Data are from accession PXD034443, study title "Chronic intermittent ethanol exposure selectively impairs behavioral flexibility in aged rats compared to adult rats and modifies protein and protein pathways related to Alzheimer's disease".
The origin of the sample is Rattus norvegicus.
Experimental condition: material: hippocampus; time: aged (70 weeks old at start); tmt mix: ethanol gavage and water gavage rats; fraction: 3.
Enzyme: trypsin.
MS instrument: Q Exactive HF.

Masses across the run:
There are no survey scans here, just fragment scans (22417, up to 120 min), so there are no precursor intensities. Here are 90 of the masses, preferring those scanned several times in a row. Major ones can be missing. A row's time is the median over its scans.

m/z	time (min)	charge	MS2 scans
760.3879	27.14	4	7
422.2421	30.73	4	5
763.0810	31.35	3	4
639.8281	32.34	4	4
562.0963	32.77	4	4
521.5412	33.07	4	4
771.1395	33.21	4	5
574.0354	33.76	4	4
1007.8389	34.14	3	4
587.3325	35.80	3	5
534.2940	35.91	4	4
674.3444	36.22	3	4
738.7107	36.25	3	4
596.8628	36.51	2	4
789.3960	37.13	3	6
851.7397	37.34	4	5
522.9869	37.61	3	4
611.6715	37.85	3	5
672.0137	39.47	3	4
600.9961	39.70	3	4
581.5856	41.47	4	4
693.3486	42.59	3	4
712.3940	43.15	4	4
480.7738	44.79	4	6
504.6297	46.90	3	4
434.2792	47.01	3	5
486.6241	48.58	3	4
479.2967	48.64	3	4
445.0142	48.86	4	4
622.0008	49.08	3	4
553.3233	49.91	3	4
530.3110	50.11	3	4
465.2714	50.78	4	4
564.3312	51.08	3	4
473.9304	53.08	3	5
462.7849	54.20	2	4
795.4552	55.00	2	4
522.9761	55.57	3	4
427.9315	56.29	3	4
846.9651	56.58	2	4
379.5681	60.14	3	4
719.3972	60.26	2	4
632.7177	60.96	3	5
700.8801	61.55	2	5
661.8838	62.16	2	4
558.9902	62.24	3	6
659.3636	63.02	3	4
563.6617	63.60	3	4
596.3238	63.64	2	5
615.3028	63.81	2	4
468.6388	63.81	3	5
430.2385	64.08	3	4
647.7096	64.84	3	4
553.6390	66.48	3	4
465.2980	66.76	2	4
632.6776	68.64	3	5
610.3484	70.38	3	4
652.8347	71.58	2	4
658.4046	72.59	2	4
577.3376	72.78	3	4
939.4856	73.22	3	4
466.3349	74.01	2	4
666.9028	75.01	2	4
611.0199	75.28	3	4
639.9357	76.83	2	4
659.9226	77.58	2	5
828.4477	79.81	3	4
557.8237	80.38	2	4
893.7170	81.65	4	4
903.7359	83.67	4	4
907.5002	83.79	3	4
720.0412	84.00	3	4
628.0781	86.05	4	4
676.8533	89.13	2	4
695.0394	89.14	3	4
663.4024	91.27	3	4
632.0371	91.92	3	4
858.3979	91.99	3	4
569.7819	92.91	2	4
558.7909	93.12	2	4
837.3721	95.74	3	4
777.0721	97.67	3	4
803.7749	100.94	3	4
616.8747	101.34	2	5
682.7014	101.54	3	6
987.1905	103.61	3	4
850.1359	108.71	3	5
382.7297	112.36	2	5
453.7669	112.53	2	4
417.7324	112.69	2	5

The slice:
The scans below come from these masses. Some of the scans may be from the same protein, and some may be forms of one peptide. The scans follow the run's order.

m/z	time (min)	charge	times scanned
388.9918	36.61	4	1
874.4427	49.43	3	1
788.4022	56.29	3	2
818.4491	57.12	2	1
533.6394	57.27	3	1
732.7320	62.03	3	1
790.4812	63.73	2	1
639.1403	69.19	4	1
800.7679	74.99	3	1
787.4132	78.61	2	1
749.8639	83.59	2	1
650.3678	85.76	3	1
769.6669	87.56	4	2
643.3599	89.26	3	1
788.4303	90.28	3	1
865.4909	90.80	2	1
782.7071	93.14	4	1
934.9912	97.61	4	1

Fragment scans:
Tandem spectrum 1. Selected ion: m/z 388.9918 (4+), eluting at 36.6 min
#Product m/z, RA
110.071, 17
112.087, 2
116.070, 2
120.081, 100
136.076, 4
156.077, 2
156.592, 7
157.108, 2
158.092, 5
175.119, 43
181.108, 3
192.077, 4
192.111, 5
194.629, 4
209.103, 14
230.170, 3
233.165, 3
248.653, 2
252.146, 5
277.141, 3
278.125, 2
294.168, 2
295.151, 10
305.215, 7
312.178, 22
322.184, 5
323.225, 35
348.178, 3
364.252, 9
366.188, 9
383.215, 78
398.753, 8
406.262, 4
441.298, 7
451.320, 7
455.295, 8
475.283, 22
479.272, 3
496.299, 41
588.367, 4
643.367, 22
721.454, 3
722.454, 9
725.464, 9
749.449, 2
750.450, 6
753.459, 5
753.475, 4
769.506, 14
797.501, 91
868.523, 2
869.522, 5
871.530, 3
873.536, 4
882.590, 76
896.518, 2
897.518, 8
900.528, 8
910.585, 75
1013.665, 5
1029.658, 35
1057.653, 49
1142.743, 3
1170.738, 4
Peaks accounted for: 175.119 = y1+; 312.178 = y2+; 156.592 = y2++; 383.215 = y3+; 192.111 = y3++; 1170.738 = b7+; 157.108 = y1-H2O+; 158.092 = y1-NH3+; 294.168 = y2-H2O+; 295.151 = y2-NH3+; 366.188 = y3-NH3+; 1142.743 = a7+; 110.071 = imm H; 112.087 = imm R-NH3; 305.215 = intact tag
First choice: [TMTpro]-QLRQLRAAHR (30%); or something unlisted (70%)
Protein: TBC1 domain family member 2A (Tbc1d2, B5DFA1), if the peptide is right

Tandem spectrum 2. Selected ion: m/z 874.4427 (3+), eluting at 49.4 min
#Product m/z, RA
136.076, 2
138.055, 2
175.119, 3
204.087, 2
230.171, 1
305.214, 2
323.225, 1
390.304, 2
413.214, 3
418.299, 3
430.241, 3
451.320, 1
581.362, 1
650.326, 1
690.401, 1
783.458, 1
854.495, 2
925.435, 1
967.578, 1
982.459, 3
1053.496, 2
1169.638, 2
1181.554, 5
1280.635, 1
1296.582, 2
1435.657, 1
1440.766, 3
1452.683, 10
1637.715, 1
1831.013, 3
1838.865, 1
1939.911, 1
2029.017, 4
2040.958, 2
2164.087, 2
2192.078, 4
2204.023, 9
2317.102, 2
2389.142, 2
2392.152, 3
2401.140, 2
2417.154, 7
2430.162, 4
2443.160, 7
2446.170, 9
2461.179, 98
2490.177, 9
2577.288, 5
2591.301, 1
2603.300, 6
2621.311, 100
Peaks accounted for: 175.119 = y1+; 430.241 = y4+; 650.326 = y6+; 925.435 = y9+; 982.459 = y10+; 1053.496 = y11+; 1181.554 = y12+; 1296.582 = y13+; 1452.683 = y14+; 1838.865 = y18+; 1939.911 = y19+; 2040.958 = y20+; 2204.023 = y21+; 418.299 = b1+; 581.362 = b2+; 783.458 = b4+; 854.495 = b5+; 967.578 = b6+; 1169.638 = b8+; 1440.766 = b10+; 2029.017 = b17+; 2192.078 = b18+; 413.214 = y4-NH3+; 1435.657 = y14-NH3+; 1637.715 = y16-NH3+; 2430.162 = b21-NH3+; 390.304 = a1+; 2164.087 = a18+; 2621.311 = precursor+; 136.076 = imm Y; 305.214 = intact tag
First choice: [TMTpro]-IYTTALSDRDQAGSSTGYPASR (99%)
Protein: RCR-type E3 ubiquitin transferase (Mycbp2, A0A8I6A2N3)

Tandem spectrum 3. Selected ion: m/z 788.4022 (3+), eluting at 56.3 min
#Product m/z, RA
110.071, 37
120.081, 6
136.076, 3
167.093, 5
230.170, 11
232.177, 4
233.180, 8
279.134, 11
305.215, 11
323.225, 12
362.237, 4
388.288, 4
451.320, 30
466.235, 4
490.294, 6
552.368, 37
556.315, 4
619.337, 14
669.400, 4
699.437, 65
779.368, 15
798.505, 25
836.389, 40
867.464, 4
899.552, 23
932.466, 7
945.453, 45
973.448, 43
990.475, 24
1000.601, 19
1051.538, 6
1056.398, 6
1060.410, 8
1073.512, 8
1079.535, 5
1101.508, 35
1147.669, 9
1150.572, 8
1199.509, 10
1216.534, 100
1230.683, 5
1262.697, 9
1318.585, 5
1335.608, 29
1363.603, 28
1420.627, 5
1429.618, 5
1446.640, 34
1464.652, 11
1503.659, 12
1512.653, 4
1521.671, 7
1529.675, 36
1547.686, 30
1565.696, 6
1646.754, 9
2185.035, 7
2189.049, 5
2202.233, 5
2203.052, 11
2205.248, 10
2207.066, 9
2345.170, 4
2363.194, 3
Peaks accounted for: 451.320 = y1+; 552.368 = y2+; 699.437 = y3+; 798.505 = y4+; 899.552 = y5+; 1000.601 = y6+; 1147.669 = y7+; 1262.697 = y8+; 362.237 = b1+; 490.294 = b2+; 619.337 = b3+; 779.368 = b4+; 836.389 = b5+; 973.448 = b6+; 1101.508 = b7+; 1216.534 = b8+; 1363.603 = b9+; 1464.652 = b10+; 1565.696 = b11+; 1199.509 = b8-NH3+; 1446.640 = b10-H2O+; 1547.686 = b11-H2O+; 1646.754 = b12-H2O+; 945.453 = a6+; 1073.512 = a7+; 1335.608 = a9+; 2363.194 = precursor+; 110.071 = imm H; 120.081 = imm F; 305.215 = intact tag
First choice: [TMTpro]-GQEC[Carbamidomethyl]GHQDFTTVFTK[TMTpro] (99%)
Protein: Acid-sensing ion channel 2 (Asic2, Q62962)

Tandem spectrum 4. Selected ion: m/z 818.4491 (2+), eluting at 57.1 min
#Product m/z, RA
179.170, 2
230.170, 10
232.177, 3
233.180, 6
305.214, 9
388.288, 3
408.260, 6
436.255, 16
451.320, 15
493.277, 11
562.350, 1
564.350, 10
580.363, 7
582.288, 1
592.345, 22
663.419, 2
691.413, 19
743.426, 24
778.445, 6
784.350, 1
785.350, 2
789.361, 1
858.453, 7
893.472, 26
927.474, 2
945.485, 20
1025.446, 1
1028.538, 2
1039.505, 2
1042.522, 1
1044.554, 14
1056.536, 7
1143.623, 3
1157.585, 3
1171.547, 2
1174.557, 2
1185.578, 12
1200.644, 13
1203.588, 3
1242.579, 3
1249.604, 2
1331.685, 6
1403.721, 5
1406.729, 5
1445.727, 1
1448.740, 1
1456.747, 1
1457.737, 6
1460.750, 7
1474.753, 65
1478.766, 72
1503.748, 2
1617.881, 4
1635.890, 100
Peaks accounted for: 451.320 = y1+; 580.363 = y2+; 743.426 = y3+; 858.453 = y4+; 945.485 = y5+; 1044.554 = y6+; 1143.623 = y7+; 1200.644 = y8+; 436.255 = b1+; 493.277 = b2+; 592.345 = b3+; 691.413 = b4+; 778.445 = b5+; 893.472 = b6+; 1056.536 = b7+; 1185.578 = b8+; 562.350 = y2-H2O+; 927.474 = y5-H2O+; 408.260 = a1+; 564.350 = a3+; 663.419 = a4+; 1028.538 = a7+; 1157.585 = a8+; 1635.890 = precursor+; 305.214 = intact tag
First choice: [TMTpro]-MGVVSDYEK[TMTpro] (99%)
Protein: Ubiquitin-like modifier-activating enzyme 5 (Uba5, Q5M7A4)

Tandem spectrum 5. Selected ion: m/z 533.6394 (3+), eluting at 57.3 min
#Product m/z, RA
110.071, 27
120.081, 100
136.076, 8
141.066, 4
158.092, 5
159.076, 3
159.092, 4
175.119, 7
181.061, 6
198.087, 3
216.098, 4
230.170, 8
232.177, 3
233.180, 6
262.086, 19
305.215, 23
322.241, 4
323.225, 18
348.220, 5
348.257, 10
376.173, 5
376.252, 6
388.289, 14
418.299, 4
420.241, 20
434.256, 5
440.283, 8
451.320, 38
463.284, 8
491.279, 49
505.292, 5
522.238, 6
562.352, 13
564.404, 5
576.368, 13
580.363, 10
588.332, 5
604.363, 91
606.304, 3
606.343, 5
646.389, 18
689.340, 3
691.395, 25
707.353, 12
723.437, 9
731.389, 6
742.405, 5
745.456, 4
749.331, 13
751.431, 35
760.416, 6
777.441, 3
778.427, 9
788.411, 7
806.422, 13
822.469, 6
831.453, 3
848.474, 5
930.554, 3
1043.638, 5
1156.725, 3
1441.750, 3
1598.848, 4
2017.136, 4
Peaks accounted for: 451.320 = y1+; 580.363 = y2+; 777.441 = y4+; 848.474 = y5+; 420.241 = b1+; 491.279 = b2+; 604.363 = b3+; 751.431 = b4+; 822.469 = b5+; 562.352 = y2-H2O+; 691.395 = y3-NH3+; 760.416 = y4-NH3+; 831.453 = y5-NH3+; 463.284 = a2+; 576.368 = a3+; 723.437 = a4+; 141.066 = internal AS[Dehydrated]; 198.087 = internal S[Dehydrated]Q; 120.081 = imm F; 305.215 = intact tag
First choice: [TMTpro]-DALFAS[Dehydrated]QEK[TMTpro] (90%)
Protein: Peroxisomal biogenesis factor 19 (Pex19, Q9QYU1)

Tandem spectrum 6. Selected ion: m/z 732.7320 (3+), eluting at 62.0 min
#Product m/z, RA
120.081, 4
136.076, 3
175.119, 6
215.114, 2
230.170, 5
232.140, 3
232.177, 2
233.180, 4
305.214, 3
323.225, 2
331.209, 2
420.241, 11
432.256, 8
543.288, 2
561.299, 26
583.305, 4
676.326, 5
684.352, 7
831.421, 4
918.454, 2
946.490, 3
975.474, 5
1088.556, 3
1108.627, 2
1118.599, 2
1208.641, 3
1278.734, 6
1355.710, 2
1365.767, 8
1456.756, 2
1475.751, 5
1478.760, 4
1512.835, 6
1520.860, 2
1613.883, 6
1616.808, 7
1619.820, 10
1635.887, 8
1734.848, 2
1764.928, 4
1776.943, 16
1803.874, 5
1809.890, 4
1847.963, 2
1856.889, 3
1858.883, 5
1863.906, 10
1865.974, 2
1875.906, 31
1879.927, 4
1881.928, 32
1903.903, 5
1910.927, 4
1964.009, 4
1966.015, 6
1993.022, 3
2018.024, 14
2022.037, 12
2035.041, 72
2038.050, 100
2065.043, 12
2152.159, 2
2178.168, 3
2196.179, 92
Peaks accounted for: 175.119 = y1+; 232.140 = y2+; 331.209 = y3+; 432.256 = y4+; 561.299 = y5+; 676.326 = y6+; 1108.627 = y7+; 1278.734 = y9+; 1365.767 = y10+; 1512.835 = y11+; 1613.883 = y12+; 1776.943 = y13+; 420.241 = b1+; 583.305 = b2+; 684.352 = b3+; 831.421 = b4+; 918.454 = b5+; 975.474 = b6+; 1088.556 = b7+; 1520.860 = b8+; 1635.887 = b9+; 1764.928 = b10+; 1865.974 = b11+; 215.114 = y2-NH3+; 543.288 = y5-H2O+; 1847.963 = b11-H2O+; 2196.179 = precursor+; 120.081 = imm F; 136.076 = imm Y; 305.214 = intact tag
First choice: [TMTpro]-DYTFSGLK[TMTpro]DETVGR (99%)
Protein: Protein XRP2 (Rp2, A6JZU2)

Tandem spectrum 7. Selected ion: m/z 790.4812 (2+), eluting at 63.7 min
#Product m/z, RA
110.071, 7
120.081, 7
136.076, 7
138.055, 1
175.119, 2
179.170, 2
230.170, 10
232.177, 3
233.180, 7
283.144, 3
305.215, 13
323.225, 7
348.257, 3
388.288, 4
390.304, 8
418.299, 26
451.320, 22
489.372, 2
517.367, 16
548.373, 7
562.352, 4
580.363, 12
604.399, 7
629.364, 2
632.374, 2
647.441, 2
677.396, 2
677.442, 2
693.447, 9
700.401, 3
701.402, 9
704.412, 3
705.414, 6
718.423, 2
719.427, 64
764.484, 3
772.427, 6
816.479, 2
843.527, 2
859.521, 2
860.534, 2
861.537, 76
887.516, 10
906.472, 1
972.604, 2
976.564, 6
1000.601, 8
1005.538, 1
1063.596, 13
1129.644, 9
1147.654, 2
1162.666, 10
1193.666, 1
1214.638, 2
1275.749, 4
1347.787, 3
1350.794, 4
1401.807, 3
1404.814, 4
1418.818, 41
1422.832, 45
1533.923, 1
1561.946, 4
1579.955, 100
Peaks accounted for: 451.320 = y1+; 580.363 = y2+; 693.447 = y3+; 764.484 = y4+; 861.537 = y5+; 976.564 = y6+; 1063.596 = y7+; 1162.666 = y8+; 418.299 = b1+; 517.367 = b2+; 604.399 = b3+; 719.427 = b4+; 816.479 = b5+; 887.516 = b6+; 1000.601 = b7+; 1129.644 = b8+; 562.352 = y2-H2O+; 843.527 = y5-H2O+; 390.304 = a1+; 489.372 = a2+; 859.521 = a6+; 972.604 = a7+; 1579.955 = precursor+; 305.215 = intact tag
First choice: [TMTpro]-LVSDPALEK[TMTpro] (99%)
Protein: Glycosyltransferase 1 domain-containing protein 1 (Glt1d1, D3ZUX2)

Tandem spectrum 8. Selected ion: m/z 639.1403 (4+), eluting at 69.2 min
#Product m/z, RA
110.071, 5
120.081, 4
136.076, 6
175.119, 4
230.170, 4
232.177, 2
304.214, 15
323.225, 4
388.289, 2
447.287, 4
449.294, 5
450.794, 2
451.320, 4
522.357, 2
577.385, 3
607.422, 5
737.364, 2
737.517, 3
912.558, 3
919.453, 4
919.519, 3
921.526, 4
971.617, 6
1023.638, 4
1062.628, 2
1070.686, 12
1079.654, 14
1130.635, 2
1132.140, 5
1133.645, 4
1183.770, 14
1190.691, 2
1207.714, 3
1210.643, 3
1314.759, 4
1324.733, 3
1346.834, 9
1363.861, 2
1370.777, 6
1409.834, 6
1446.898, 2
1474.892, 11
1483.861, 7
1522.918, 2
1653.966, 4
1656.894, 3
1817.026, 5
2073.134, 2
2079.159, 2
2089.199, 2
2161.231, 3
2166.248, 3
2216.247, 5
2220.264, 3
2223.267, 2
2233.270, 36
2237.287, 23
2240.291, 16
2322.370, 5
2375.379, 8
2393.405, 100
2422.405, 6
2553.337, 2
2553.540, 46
Peaks accounted for: 175.119 = y1+; 607.422 = y2+; 304.214 = y2++; 1079.654 = y6+; 1207.714 = y7+; 1370.777 = y8+; 1483.861 = y9+; 1653.966 = y11+; 1817.026 = y12+; 737.517 = b1+; 450.794 = b2++; 971.617 = b3+; 1070.686 = b4+; 1183.770 = b5+; 1346.834 = b6+; 1474.892 = b7+; 1062.628 = y6-NH3+; 1190.691 = y7-NH3+; 1446.898 = a7+; 2553.540 = precursor+; 120.081 = imm F; 136.076 = imm Y
First choice: [TMTpro]-K[TMTpro]YAVLYQPLFDK[TMTpro]R (99%)
Protein: Nucleosome assembly protein 1-like 1 (Nap1l1, Q9Z2G8)

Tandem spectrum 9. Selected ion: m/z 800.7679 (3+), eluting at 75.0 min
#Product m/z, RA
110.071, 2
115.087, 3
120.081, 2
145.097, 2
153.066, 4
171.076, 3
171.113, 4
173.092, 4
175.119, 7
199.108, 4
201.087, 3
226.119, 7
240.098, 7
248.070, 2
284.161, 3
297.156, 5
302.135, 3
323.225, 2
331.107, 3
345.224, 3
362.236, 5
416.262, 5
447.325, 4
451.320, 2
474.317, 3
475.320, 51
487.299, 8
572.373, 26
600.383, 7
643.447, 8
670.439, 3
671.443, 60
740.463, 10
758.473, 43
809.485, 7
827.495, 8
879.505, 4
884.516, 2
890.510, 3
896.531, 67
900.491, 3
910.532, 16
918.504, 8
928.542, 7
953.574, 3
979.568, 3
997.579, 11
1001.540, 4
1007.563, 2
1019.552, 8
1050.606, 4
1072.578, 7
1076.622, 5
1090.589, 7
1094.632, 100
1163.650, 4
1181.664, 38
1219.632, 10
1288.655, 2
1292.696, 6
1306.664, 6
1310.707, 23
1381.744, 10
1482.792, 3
Peaks accounted for: 175.119 = y1+; 345.224 = y3+; 416.262 = y4+; 487.299 = y5+; 600.383 = y6+; 896.531 = y9+; 997.579 = y10+; 1094.632 = y11+; 1181.664 = y12+; 1310.707 = y13+; 1381.744 = y14+; 1482.792 = y15+; 362.236 = b1+; 475.320 = b2+; 572.373 = b3+; 671.443 = b4+; 758.473 = b5+; 918.504 = b6+; 1019.552 = b7+; 1090.589 = b8+; 1219.632 = b9+; 1306.664 = b10+; 879.505 = y9-NH3+; 979.568 = y10-H2O+; 1076.622 = y11-H2O+; 1163.650 = y12-H2O+; 1292.696 = y13-H2O+; 740.463 = b5-H2O+; 900.491 = b6-H2O+; 1001.540 = b7-H2O+; 1072.578 = b8-H2O+; 1288.655 = b10-H2O+; 447.325 = a2+; 643.447 = a4+; 890.510 = a6+; 145.097 = internal TA-CO; 171.113 = internal GI; 173.092 = internal TA; 199.108 = internal PT; 201.087 = internal AE; 226.119 = internal PQ; 248.070 = internal SC[Carbamidomethyl]; 284.161 = internal PVS; 297.156 = internal PQA; 302.135 = internal TAE
First choice: [TMTpro]-GLPVSC[Carbamidomethyl]TAESPTPQALAAGIR (99%)
Protein: Uroporphyrinogen III synthase (Uros, Q5XIF2)

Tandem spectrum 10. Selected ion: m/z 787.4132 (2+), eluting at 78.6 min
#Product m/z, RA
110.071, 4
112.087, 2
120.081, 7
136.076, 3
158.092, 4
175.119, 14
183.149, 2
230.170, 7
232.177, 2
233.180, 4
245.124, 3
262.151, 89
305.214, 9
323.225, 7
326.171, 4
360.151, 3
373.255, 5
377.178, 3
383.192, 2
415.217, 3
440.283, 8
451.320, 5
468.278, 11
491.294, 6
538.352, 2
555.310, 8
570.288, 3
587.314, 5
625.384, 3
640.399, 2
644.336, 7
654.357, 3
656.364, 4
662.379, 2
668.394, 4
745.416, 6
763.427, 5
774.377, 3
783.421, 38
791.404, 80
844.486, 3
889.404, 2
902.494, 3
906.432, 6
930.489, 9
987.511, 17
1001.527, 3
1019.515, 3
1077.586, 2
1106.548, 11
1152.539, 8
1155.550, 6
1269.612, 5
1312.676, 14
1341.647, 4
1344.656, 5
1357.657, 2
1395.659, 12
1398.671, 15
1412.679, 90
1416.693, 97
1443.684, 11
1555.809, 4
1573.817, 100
Peaks accounted for: 175.119 = y1+; 262.151 = y2+; 377.178 = y3+; 587.314 = y5+; 644.336 = y6+; 791.404 = y7+; 906.432 = y8+; 1019.515 = y9+; 1106.548 = y10+; 468.278 = b1+; 555.310 = b2+; 668.394 = b3+; 783.421 = b4+; 930.489 = b5+; 987.511 = b6+; 1312.676 = b9+; 158.092 = y1-NH3+; 245.124 = y2-NH3+; 360.151 = y3-NH3+; 570.288 = y5-NH3+; 774.377 = y7-NH3+; 889.404 = y8-NH3+; 440.283 = a1+; 640.399 = a3+; 902.494 = a5+; 1573.817 = precursor+; 326.171 = internal PLD; 383.192 = internal GPLD; 112.087 = imm R-NH3; 120.081 = imm F; 136.076 = imm Y; 305.214 = intact tag
First choice: [TMTpro]-YSLDFGPLDSR (99%)
Protein: Adhesion G protein-coupled receptor L3 (Adgrl3, Q9Z173)

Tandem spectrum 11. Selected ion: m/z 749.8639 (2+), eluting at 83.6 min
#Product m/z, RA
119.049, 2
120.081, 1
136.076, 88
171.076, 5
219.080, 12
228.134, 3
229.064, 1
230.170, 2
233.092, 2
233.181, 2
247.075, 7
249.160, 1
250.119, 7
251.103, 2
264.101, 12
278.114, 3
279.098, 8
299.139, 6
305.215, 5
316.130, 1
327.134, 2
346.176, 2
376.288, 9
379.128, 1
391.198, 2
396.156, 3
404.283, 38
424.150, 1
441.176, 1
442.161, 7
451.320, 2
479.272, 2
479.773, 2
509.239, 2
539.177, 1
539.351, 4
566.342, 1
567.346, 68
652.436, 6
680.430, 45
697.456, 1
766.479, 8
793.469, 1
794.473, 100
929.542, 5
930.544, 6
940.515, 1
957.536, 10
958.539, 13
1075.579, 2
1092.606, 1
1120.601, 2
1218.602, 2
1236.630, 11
Peaks accounted for: 264.101 = y2+; 379.128 = y3+; 404.283 = b1+; 567.346 = b2+; 680.430 = b3+; 794.473 = b4+; 957.536 = b5+; 1120.601 = b6+; 247.075 = y2-NH3+; 940.515 = b5-NH3+; 1218.602 = b7-NH3+; 376.288 = a1+; 539.351 = a2+; 652.436 = a3+; 766.479 = a4+; 929.542 = a5+; 1092.606 = a6+; 228.134 = internal IN; 250.119 = internal NY-CO; 251.103 = internal YD-CO; 278.114 = internal NY; 279.098 = internal YD; 299.139 = internal YY-CO; 327.134 = internal YY; 391.198 = internal YIN; 441.176 = internal NYY; 442.161 = internal YYD; 136.076 = imm Y; 305.215 = intact tag
First choice: [TMTpro]-VYINYYDMN (99%)
Protein: Macrophage migration inhibitory factor (Mif, P30904)

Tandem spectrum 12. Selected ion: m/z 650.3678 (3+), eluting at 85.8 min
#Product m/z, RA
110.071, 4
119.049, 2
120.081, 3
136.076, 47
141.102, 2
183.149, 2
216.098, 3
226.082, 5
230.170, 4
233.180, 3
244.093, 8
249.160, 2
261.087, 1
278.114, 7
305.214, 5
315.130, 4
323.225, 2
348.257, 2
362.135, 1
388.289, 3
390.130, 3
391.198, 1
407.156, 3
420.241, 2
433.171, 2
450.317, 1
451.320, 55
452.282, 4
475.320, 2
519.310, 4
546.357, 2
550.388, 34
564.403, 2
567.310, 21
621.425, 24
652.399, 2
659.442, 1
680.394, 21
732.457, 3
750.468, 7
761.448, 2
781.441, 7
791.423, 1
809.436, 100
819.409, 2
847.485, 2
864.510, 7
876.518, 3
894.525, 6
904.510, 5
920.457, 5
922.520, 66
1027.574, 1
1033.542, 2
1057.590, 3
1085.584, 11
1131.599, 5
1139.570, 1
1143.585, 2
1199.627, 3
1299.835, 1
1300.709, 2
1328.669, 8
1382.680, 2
Peaks accounted for: 451.320 = y1+; 550.388 = y2+; 621.425 = y3+; 750.468 = y4+; 864.510 = y5+; 1027.574 = y6+; 452.282 = b1+; 567.310 = b2+; 680.394 = b3+; 809.436 = b4+; 922.520 = b5+; 1085.584 = b6+; 1199.627 = b7+; 1328.669 = b8+; 732.457 = y4-H2O+; 847.485 = y5-NH3+; 791.423 = b4-H2O+; 904.510 = b5-H2O+; 1382.680 = b9-NH3+; 652.399 = a3+; 781.441 = a4+; 894.525 = a5+; 1057.590 = a6+; 216.098 = internal NE-CO; 226.082 = internal NE-H2O; 244.093 = internal NE; 278.114 = internal YN; 315.130 = internal NEA; 391.198 = internal LYN; 407.156 = internal YNE; 120.081 = imm F; 136.076 = imm Y; 305.214 = intact tag
First choice: [TMTpro]-FDLELYNEAVK[TMTpro] (99%)
Protein: Replication protein A3 (Rpa3, D4A845)

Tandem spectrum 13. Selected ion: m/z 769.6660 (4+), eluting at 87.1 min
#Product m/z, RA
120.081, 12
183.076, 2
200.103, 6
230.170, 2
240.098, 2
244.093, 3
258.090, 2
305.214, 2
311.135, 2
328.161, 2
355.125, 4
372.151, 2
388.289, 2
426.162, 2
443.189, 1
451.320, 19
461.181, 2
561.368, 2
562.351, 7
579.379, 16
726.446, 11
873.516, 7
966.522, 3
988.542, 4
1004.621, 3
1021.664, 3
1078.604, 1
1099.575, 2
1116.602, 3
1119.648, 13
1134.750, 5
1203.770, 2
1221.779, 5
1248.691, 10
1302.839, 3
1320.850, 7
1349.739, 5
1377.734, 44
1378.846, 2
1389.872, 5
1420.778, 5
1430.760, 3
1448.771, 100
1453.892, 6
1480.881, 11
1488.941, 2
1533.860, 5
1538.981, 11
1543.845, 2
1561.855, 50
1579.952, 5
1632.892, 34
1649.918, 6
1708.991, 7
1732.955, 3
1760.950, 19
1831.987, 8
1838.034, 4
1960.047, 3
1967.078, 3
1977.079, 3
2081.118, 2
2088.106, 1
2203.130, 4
Peaks accounted for: 451.320 = y1+; 579.379 = y2+; 726.446 = y3+; 873.516 = y4+; 988.542 = y5+; 1116.602 = y6+; 1004.621 = b6+; 1119.648 = b7+; 1248.691 = b8+; 1377.734 = b9+; 1448.771 = b10+; 1561.855 = b11+; 1632.892 = b12+; 1760.950 = b13+; 1831.987 = b14+; 1960.047 = b15+; 2088.106 = b16+; 2203.130 = b17+; 561.368 = y2-H2O+; 562.351 = y2-NH3+; 1099.575 = y6-NH3+; 1430.760 = b10-H2O+; 1543.845 = b11-H2O+; 1349.739 = a9+; 1420.778 = a10+; 1533.860 = a11+; 1732.955 = a13+; 200.103 = internal AQ; 244.093 = internal QD; 328.161 = internal QAQ; 372.151 = internal QQD; 443.189 = internal AQQD; 120.081 = imm F; 305.214 = intact tag
First choice: [TMTpro]-RPAVYIDEEALAQAQQDFFQK[TMTpro] (99%)
Protein: Laforin (Epm2a, Q91XQ2)

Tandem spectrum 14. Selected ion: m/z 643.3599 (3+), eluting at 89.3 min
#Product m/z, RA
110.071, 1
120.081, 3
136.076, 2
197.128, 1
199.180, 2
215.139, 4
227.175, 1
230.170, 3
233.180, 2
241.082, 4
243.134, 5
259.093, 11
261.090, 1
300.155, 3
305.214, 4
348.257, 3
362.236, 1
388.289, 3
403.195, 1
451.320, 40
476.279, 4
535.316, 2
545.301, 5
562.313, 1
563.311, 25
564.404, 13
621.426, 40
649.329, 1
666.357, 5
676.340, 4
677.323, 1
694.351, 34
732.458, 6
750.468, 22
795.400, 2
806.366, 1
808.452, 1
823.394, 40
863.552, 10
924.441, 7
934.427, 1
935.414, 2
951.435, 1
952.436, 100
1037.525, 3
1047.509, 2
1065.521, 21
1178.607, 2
Peaks accounted for: 451.320 = y1+; 564.404 = y2+; 621.426 = y3+; 750.468 = y4+; 863.552 = y5+; 362.236 = b1+; 476.279 = b2+; 563.311 = b3+; 694.351 = b4+; 823.394 = b5+; 952.436 = b6+; 1065.521 = b7+; 1178.607 = b8+; 732.458 = y4-H2O+; 545.301 = b3-H2O+; 676.340 = b4-H2O+; 677.323 = b4-NH3+; 806.366 = b5-NH3+; 934.427 = b6-H2O+; 935.414 = b6-NH3+; 1047.509 = b7-H2O+; 535.316 = a3+; 666.357 = a4+; 795.400 = a5+; 924.441 = a6+; 1037.525 = a7+; 199.180 = internal IL-CO; 215.139 = internal EI-CO; 227.175 = internal IL; 241.082 = internal EE-H2O; 243.134 = internal EI; 259.093 = internal EE; 261.090 = internal ME; 300.155 = internal LEG; 305.214 = intact tag
First choice: [TMTpro]-GNSMEEILEGLK[TMTpro] (99%)
Protein: Serine protease inhibitor A3N (Serpina3n, P09006)

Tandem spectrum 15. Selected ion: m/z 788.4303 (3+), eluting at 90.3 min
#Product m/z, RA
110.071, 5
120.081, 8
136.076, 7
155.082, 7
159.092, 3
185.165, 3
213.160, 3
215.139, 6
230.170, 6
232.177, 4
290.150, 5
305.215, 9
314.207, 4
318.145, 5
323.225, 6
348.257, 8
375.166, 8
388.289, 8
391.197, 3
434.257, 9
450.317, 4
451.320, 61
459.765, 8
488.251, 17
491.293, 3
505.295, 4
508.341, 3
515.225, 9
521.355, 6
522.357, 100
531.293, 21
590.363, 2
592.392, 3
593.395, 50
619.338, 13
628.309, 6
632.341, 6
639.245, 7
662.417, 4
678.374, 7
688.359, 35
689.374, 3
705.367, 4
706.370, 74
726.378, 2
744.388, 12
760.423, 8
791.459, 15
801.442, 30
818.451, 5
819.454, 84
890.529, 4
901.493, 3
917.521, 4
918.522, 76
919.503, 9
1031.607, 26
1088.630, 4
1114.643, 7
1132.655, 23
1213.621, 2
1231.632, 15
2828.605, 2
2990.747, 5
Peaks accounted for: 451.320 = y1+; 522.357 = y2+; 593.395 = y3+; 744.388 = y4+; 1231.632 = y9+; 434.257 = b1+; 505.295 = b2+; 619.338 = b3+; 706.370 = b4+; 819.454 = b5+; 918.522 = b6+; 1031.607 = b7+; 1132.655 = b8+; 726.378 = y4-H2O+; 688.359 = b4-H2O+; 801.442 = b5-H2O+; 901.493 = b6-NH3+; 1114.643 = b8-H2O+; 678.374 = a4+; 791.459 = a5+; 890.529 = a6+; 155.082 = internal PG; 185.165 = internal IV-CO; 213.160 = internal IV; 215.139 = internal IT; 314.207 = internal VIT; 318.145 = internal PGY; 375.166 = internal PGYG; 391.197 = internal GYGL; 488.251 = internal PGYGL; 639.245 = internal PGYGLC[Trioxidation]; 136.076 = imm Y; 305.215 = intact tag
First choice: [TMTpro]-EANSIVITPGYGLC[Trioxidation]AAK[TMTpro] (90%)
Protein: proton-translocating NAD(P)(+) transhydrogenase (Nnt, A0A8I6A0P0)

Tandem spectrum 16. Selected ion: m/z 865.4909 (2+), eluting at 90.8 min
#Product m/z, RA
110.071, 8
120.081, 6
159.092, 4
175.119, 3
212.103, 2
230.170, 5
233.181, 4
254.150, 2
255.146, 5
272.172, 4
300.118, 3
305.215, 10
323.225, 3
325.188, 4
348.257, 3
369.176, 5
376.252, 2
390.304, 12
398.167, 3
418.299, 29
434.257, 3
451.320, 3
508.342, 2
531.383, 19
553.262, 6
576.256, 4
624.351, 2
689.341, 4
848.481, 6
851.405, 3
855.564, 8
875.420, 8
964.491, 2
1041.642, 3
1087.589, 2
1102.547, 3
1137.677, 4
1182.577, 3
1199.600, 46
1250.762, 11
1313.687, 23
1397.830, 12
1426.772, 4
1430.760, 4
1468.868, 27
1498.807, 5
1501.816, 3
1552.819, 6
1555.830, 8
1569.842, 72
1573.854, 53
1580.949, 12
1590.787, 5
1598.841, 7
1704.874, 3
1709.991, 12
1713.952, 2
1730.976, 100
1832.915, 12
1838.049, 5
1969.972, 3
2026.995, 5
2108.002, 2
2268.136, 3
Peaks accounted for: 175.119 = y1+; 272.172 = y2+; 576.256 = y5+; 689.341 = y6+; 875.420 = y7+; 1102.547 = y9+; 1199.600 = y10+; 418.299 = b1+; 531.383 = b2+; 855.564 = b5+; 1041.642 = b6+; 255.146 = y2-NH3+; 1182.577 = y10-NH3+; 390.304 = a1+; 325.188 = internal LPN; 624.351 = internal PNIWL; 159.092 = imm W; 305.215 = intact tag
First choice: [TMTpro]-ILPNIWLGSC[Carbamidomethyl]PR (99%)
Protein: Laforin (Epm2a, Q91XQ2)

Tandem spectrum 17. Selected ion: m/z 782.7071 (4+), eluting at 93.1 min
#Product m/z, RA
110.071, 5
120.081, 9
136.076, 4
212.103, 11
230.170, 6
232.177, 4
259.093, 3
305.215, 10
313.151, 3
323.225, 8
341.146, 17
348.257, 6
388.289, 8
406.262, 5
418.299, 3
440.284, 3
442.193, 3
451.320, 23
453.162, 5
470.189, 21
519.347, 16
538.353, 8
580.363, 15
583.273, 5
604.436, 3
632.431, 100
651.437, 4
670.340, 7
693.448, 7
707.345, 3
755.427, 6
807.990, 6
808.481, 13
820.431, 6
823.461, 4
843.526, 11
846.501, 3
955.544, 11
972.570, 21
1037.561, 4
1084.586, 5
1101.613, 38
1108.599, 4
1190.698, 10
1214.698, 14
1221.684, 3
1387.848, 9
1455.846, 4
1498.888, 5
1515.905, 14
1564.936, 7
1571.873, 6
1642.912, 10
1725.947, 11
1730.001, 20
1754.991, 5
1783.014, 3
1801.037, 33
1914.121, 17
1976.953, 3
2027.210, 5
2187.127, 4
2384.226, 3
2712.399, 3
Peaks accounted for: 451.320 = y1+; 580.363 = y2+; 693.448 = y3+; 808.481 = y4+; 955.544 = y5+; 1387.848 = y6+; 1515.905 = y7+; 807.990 = y8++; 1730.001 = y9+; 1801.037 = y10+; 1914.121 = y11+; 2027.210 = y12+; 406.262 = b1+; 519.347 = b2+; 632.431 = b3+; 843.526 = b5+; 972.570 = b6+; 1101.613 = b7+; 1214.698 = b8+; 1498.888 = y7-NH3+; 1783.014 = y10-H2O+; 1084.586 = b7-NH3+; 604.436 = a3+; 212.103 = internal PN; 259.093 = internal EE; 341.146 = internal PNE; 470.189 = internal PNEE; 583.273 = internal PNEEL; 823.461 = internal QK[TMTpro]FD; 120.081 = imm F; 305.215 = intact tag
First choice: [TMTpro]-TILPNEELIADVQK[TMTpro]FDIEK[TMTpro] (99%)
Protein: Alpha-1-macroglobulin (A1m, Q63041)

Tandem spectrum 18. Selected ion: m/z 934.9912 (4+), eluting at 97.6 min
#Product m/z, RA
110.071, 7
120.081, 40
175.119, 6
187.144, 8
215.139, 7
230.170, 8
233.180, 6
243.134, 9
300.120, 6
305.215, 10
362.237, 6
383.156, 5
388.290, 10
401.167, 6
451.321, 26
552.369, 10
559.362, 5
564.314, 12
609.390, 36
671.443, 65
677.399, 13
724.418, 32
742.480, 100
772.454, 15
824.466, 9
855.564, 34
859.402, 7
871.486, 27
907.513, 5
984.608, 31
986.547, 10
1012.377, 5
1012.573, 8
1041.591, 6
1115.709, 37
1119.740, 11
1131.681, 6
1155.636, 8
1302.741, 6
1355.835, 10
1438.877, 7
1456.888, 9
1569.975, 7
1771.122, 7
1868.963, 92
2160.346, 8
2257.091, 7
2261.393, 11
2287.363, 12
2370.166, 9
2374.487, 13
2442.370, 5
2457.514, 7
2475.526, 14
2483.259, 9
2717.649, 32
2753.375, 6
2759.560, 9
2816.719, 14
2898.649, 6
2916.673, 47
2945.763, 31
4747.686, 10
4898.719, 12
Peaks accounted for: 451.321 = y1+; 552.369 = y2+; 609.390 = y3+; 724.418 = y4+; 871.486 = y5+; 1041.591 = y7+; 1155.636 = y8+; 362.237 = b1+; 671.443 = b4+; 742.480 = b5+; 855.564 = b6+; 984.608 = b7+; 1131.681 = b8+; 1302.741 = b10+; 2257.091 = b18+; 2370.166 = b19+; 2483.259 = b20+; 2753.375 = b23+; 215.139 = internal LE-CO; 243.134 = internal LE; 401.167 = internal DDAV; 110.071 = imm H; 120.081 = imm F; 305.215 = intact tag
First choice: [TMTpro]-GPVIALEFNGDDAVQEC[Carbamidomethyl]HLIVNGLFN[Deamidated]GTK[TMTpro] (99%)
Protein: Protein XRP2 (Rp2, A6JZU2)

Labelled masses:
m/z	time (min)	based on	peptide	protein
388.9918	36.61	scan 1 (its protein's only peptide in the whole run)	[TMTpro]-QLRQLRAAHR (only a guess)	Tbc1d2, if the peptide is right (rests on one peptide)
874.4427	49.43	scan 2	[TMTpro]-IYTTALSDRDQAGSSTGYPASR	Mycbp2
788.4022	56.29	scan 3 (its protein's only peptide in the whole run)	[TMTpro]-GQEC[Carbamidomethyl]GHQDFTTVFTK[TMTpro]	Asic2 (rests on one peptide)
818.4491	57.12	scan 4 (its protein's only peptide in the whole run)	[TMTpro]-MGVVSDYEK[TMTpro]	Uba5 (rests on one peptide)
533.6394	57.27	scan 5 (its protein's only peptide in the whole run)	[TMTpro]-DALFAS[Dehydrated]QEK[TMTpro]	Pex19 (rests on one peptide)
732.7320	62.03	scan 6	[TMTpro]-DYTFSGLK[TMTpro]DETVGR	Rp2
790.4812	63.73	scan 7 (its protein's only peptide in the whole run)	[TMTpro]-LVSDPALEK[TMTpro]	Glt1d1 (rests on one peptide)
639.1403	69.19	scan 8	[TMTpro]-K[TMTpro]YAVLYQPLFDK[TMTpro]R	Nap1l1
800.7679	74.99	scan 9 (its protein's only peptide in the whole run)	[TMTpro]-GLPVSC[Carbamidomethyl]TAESPTPQALAAGIR	Uros (rests on one peptide)
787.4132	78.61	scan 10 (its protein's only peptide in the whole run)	[TMTpro]-YSLDFGPLDSR	Adgrl3 (rests on one peptide)
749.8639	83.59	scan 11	[TMTpro]-VYINYYDMN	Mif
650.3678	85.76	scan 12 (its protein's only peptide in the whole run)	[TMTpro]-FDLELYNEAVK[TMTpro]	Rpa3 (rests on one peptide)
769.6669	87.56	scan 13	[TMTpro]-RPAVYIDEEALAQAQQDFFQK[TMTpro]	Epm2a
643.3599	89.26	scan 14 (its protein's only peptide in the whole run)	[TMTpro]-GNSMEEILEGLK[TMTpro]	Serpina3n (rests on one peptide)
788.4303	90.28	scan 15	[TMTpro]-EANSIVITPGYGLC[Trioxidation]AAK[TMTpro]	Nnt
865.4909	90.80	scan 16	[TMTpro]-ILPNIWLGSC[Carbamidomethyl]PR	Epm2a
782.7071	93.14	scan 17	[TMTpro]-TILPNEELIADVQK[TMTpro]FDIEK[TMTpro]	A1m
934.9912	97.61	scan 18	[TMTpro]-GPVIALEFNGDDAVQEC[Carbamidomethyl]HLIVNGLFN[Deamidated]GTK[TMTpro]	Rp2

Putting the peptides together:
- Scans 6 and 18: 2 peptides of Protein XRP2 (Rp2, A6JZU2). These scans cover residues 39-52 and 295-323 of its 350 residues.
- Scans 13 and 16: 2 peptides of Laforin (Epm2a, Q91XQ2). These scans cover residues 160-171 and 300-320 of its 331 residues.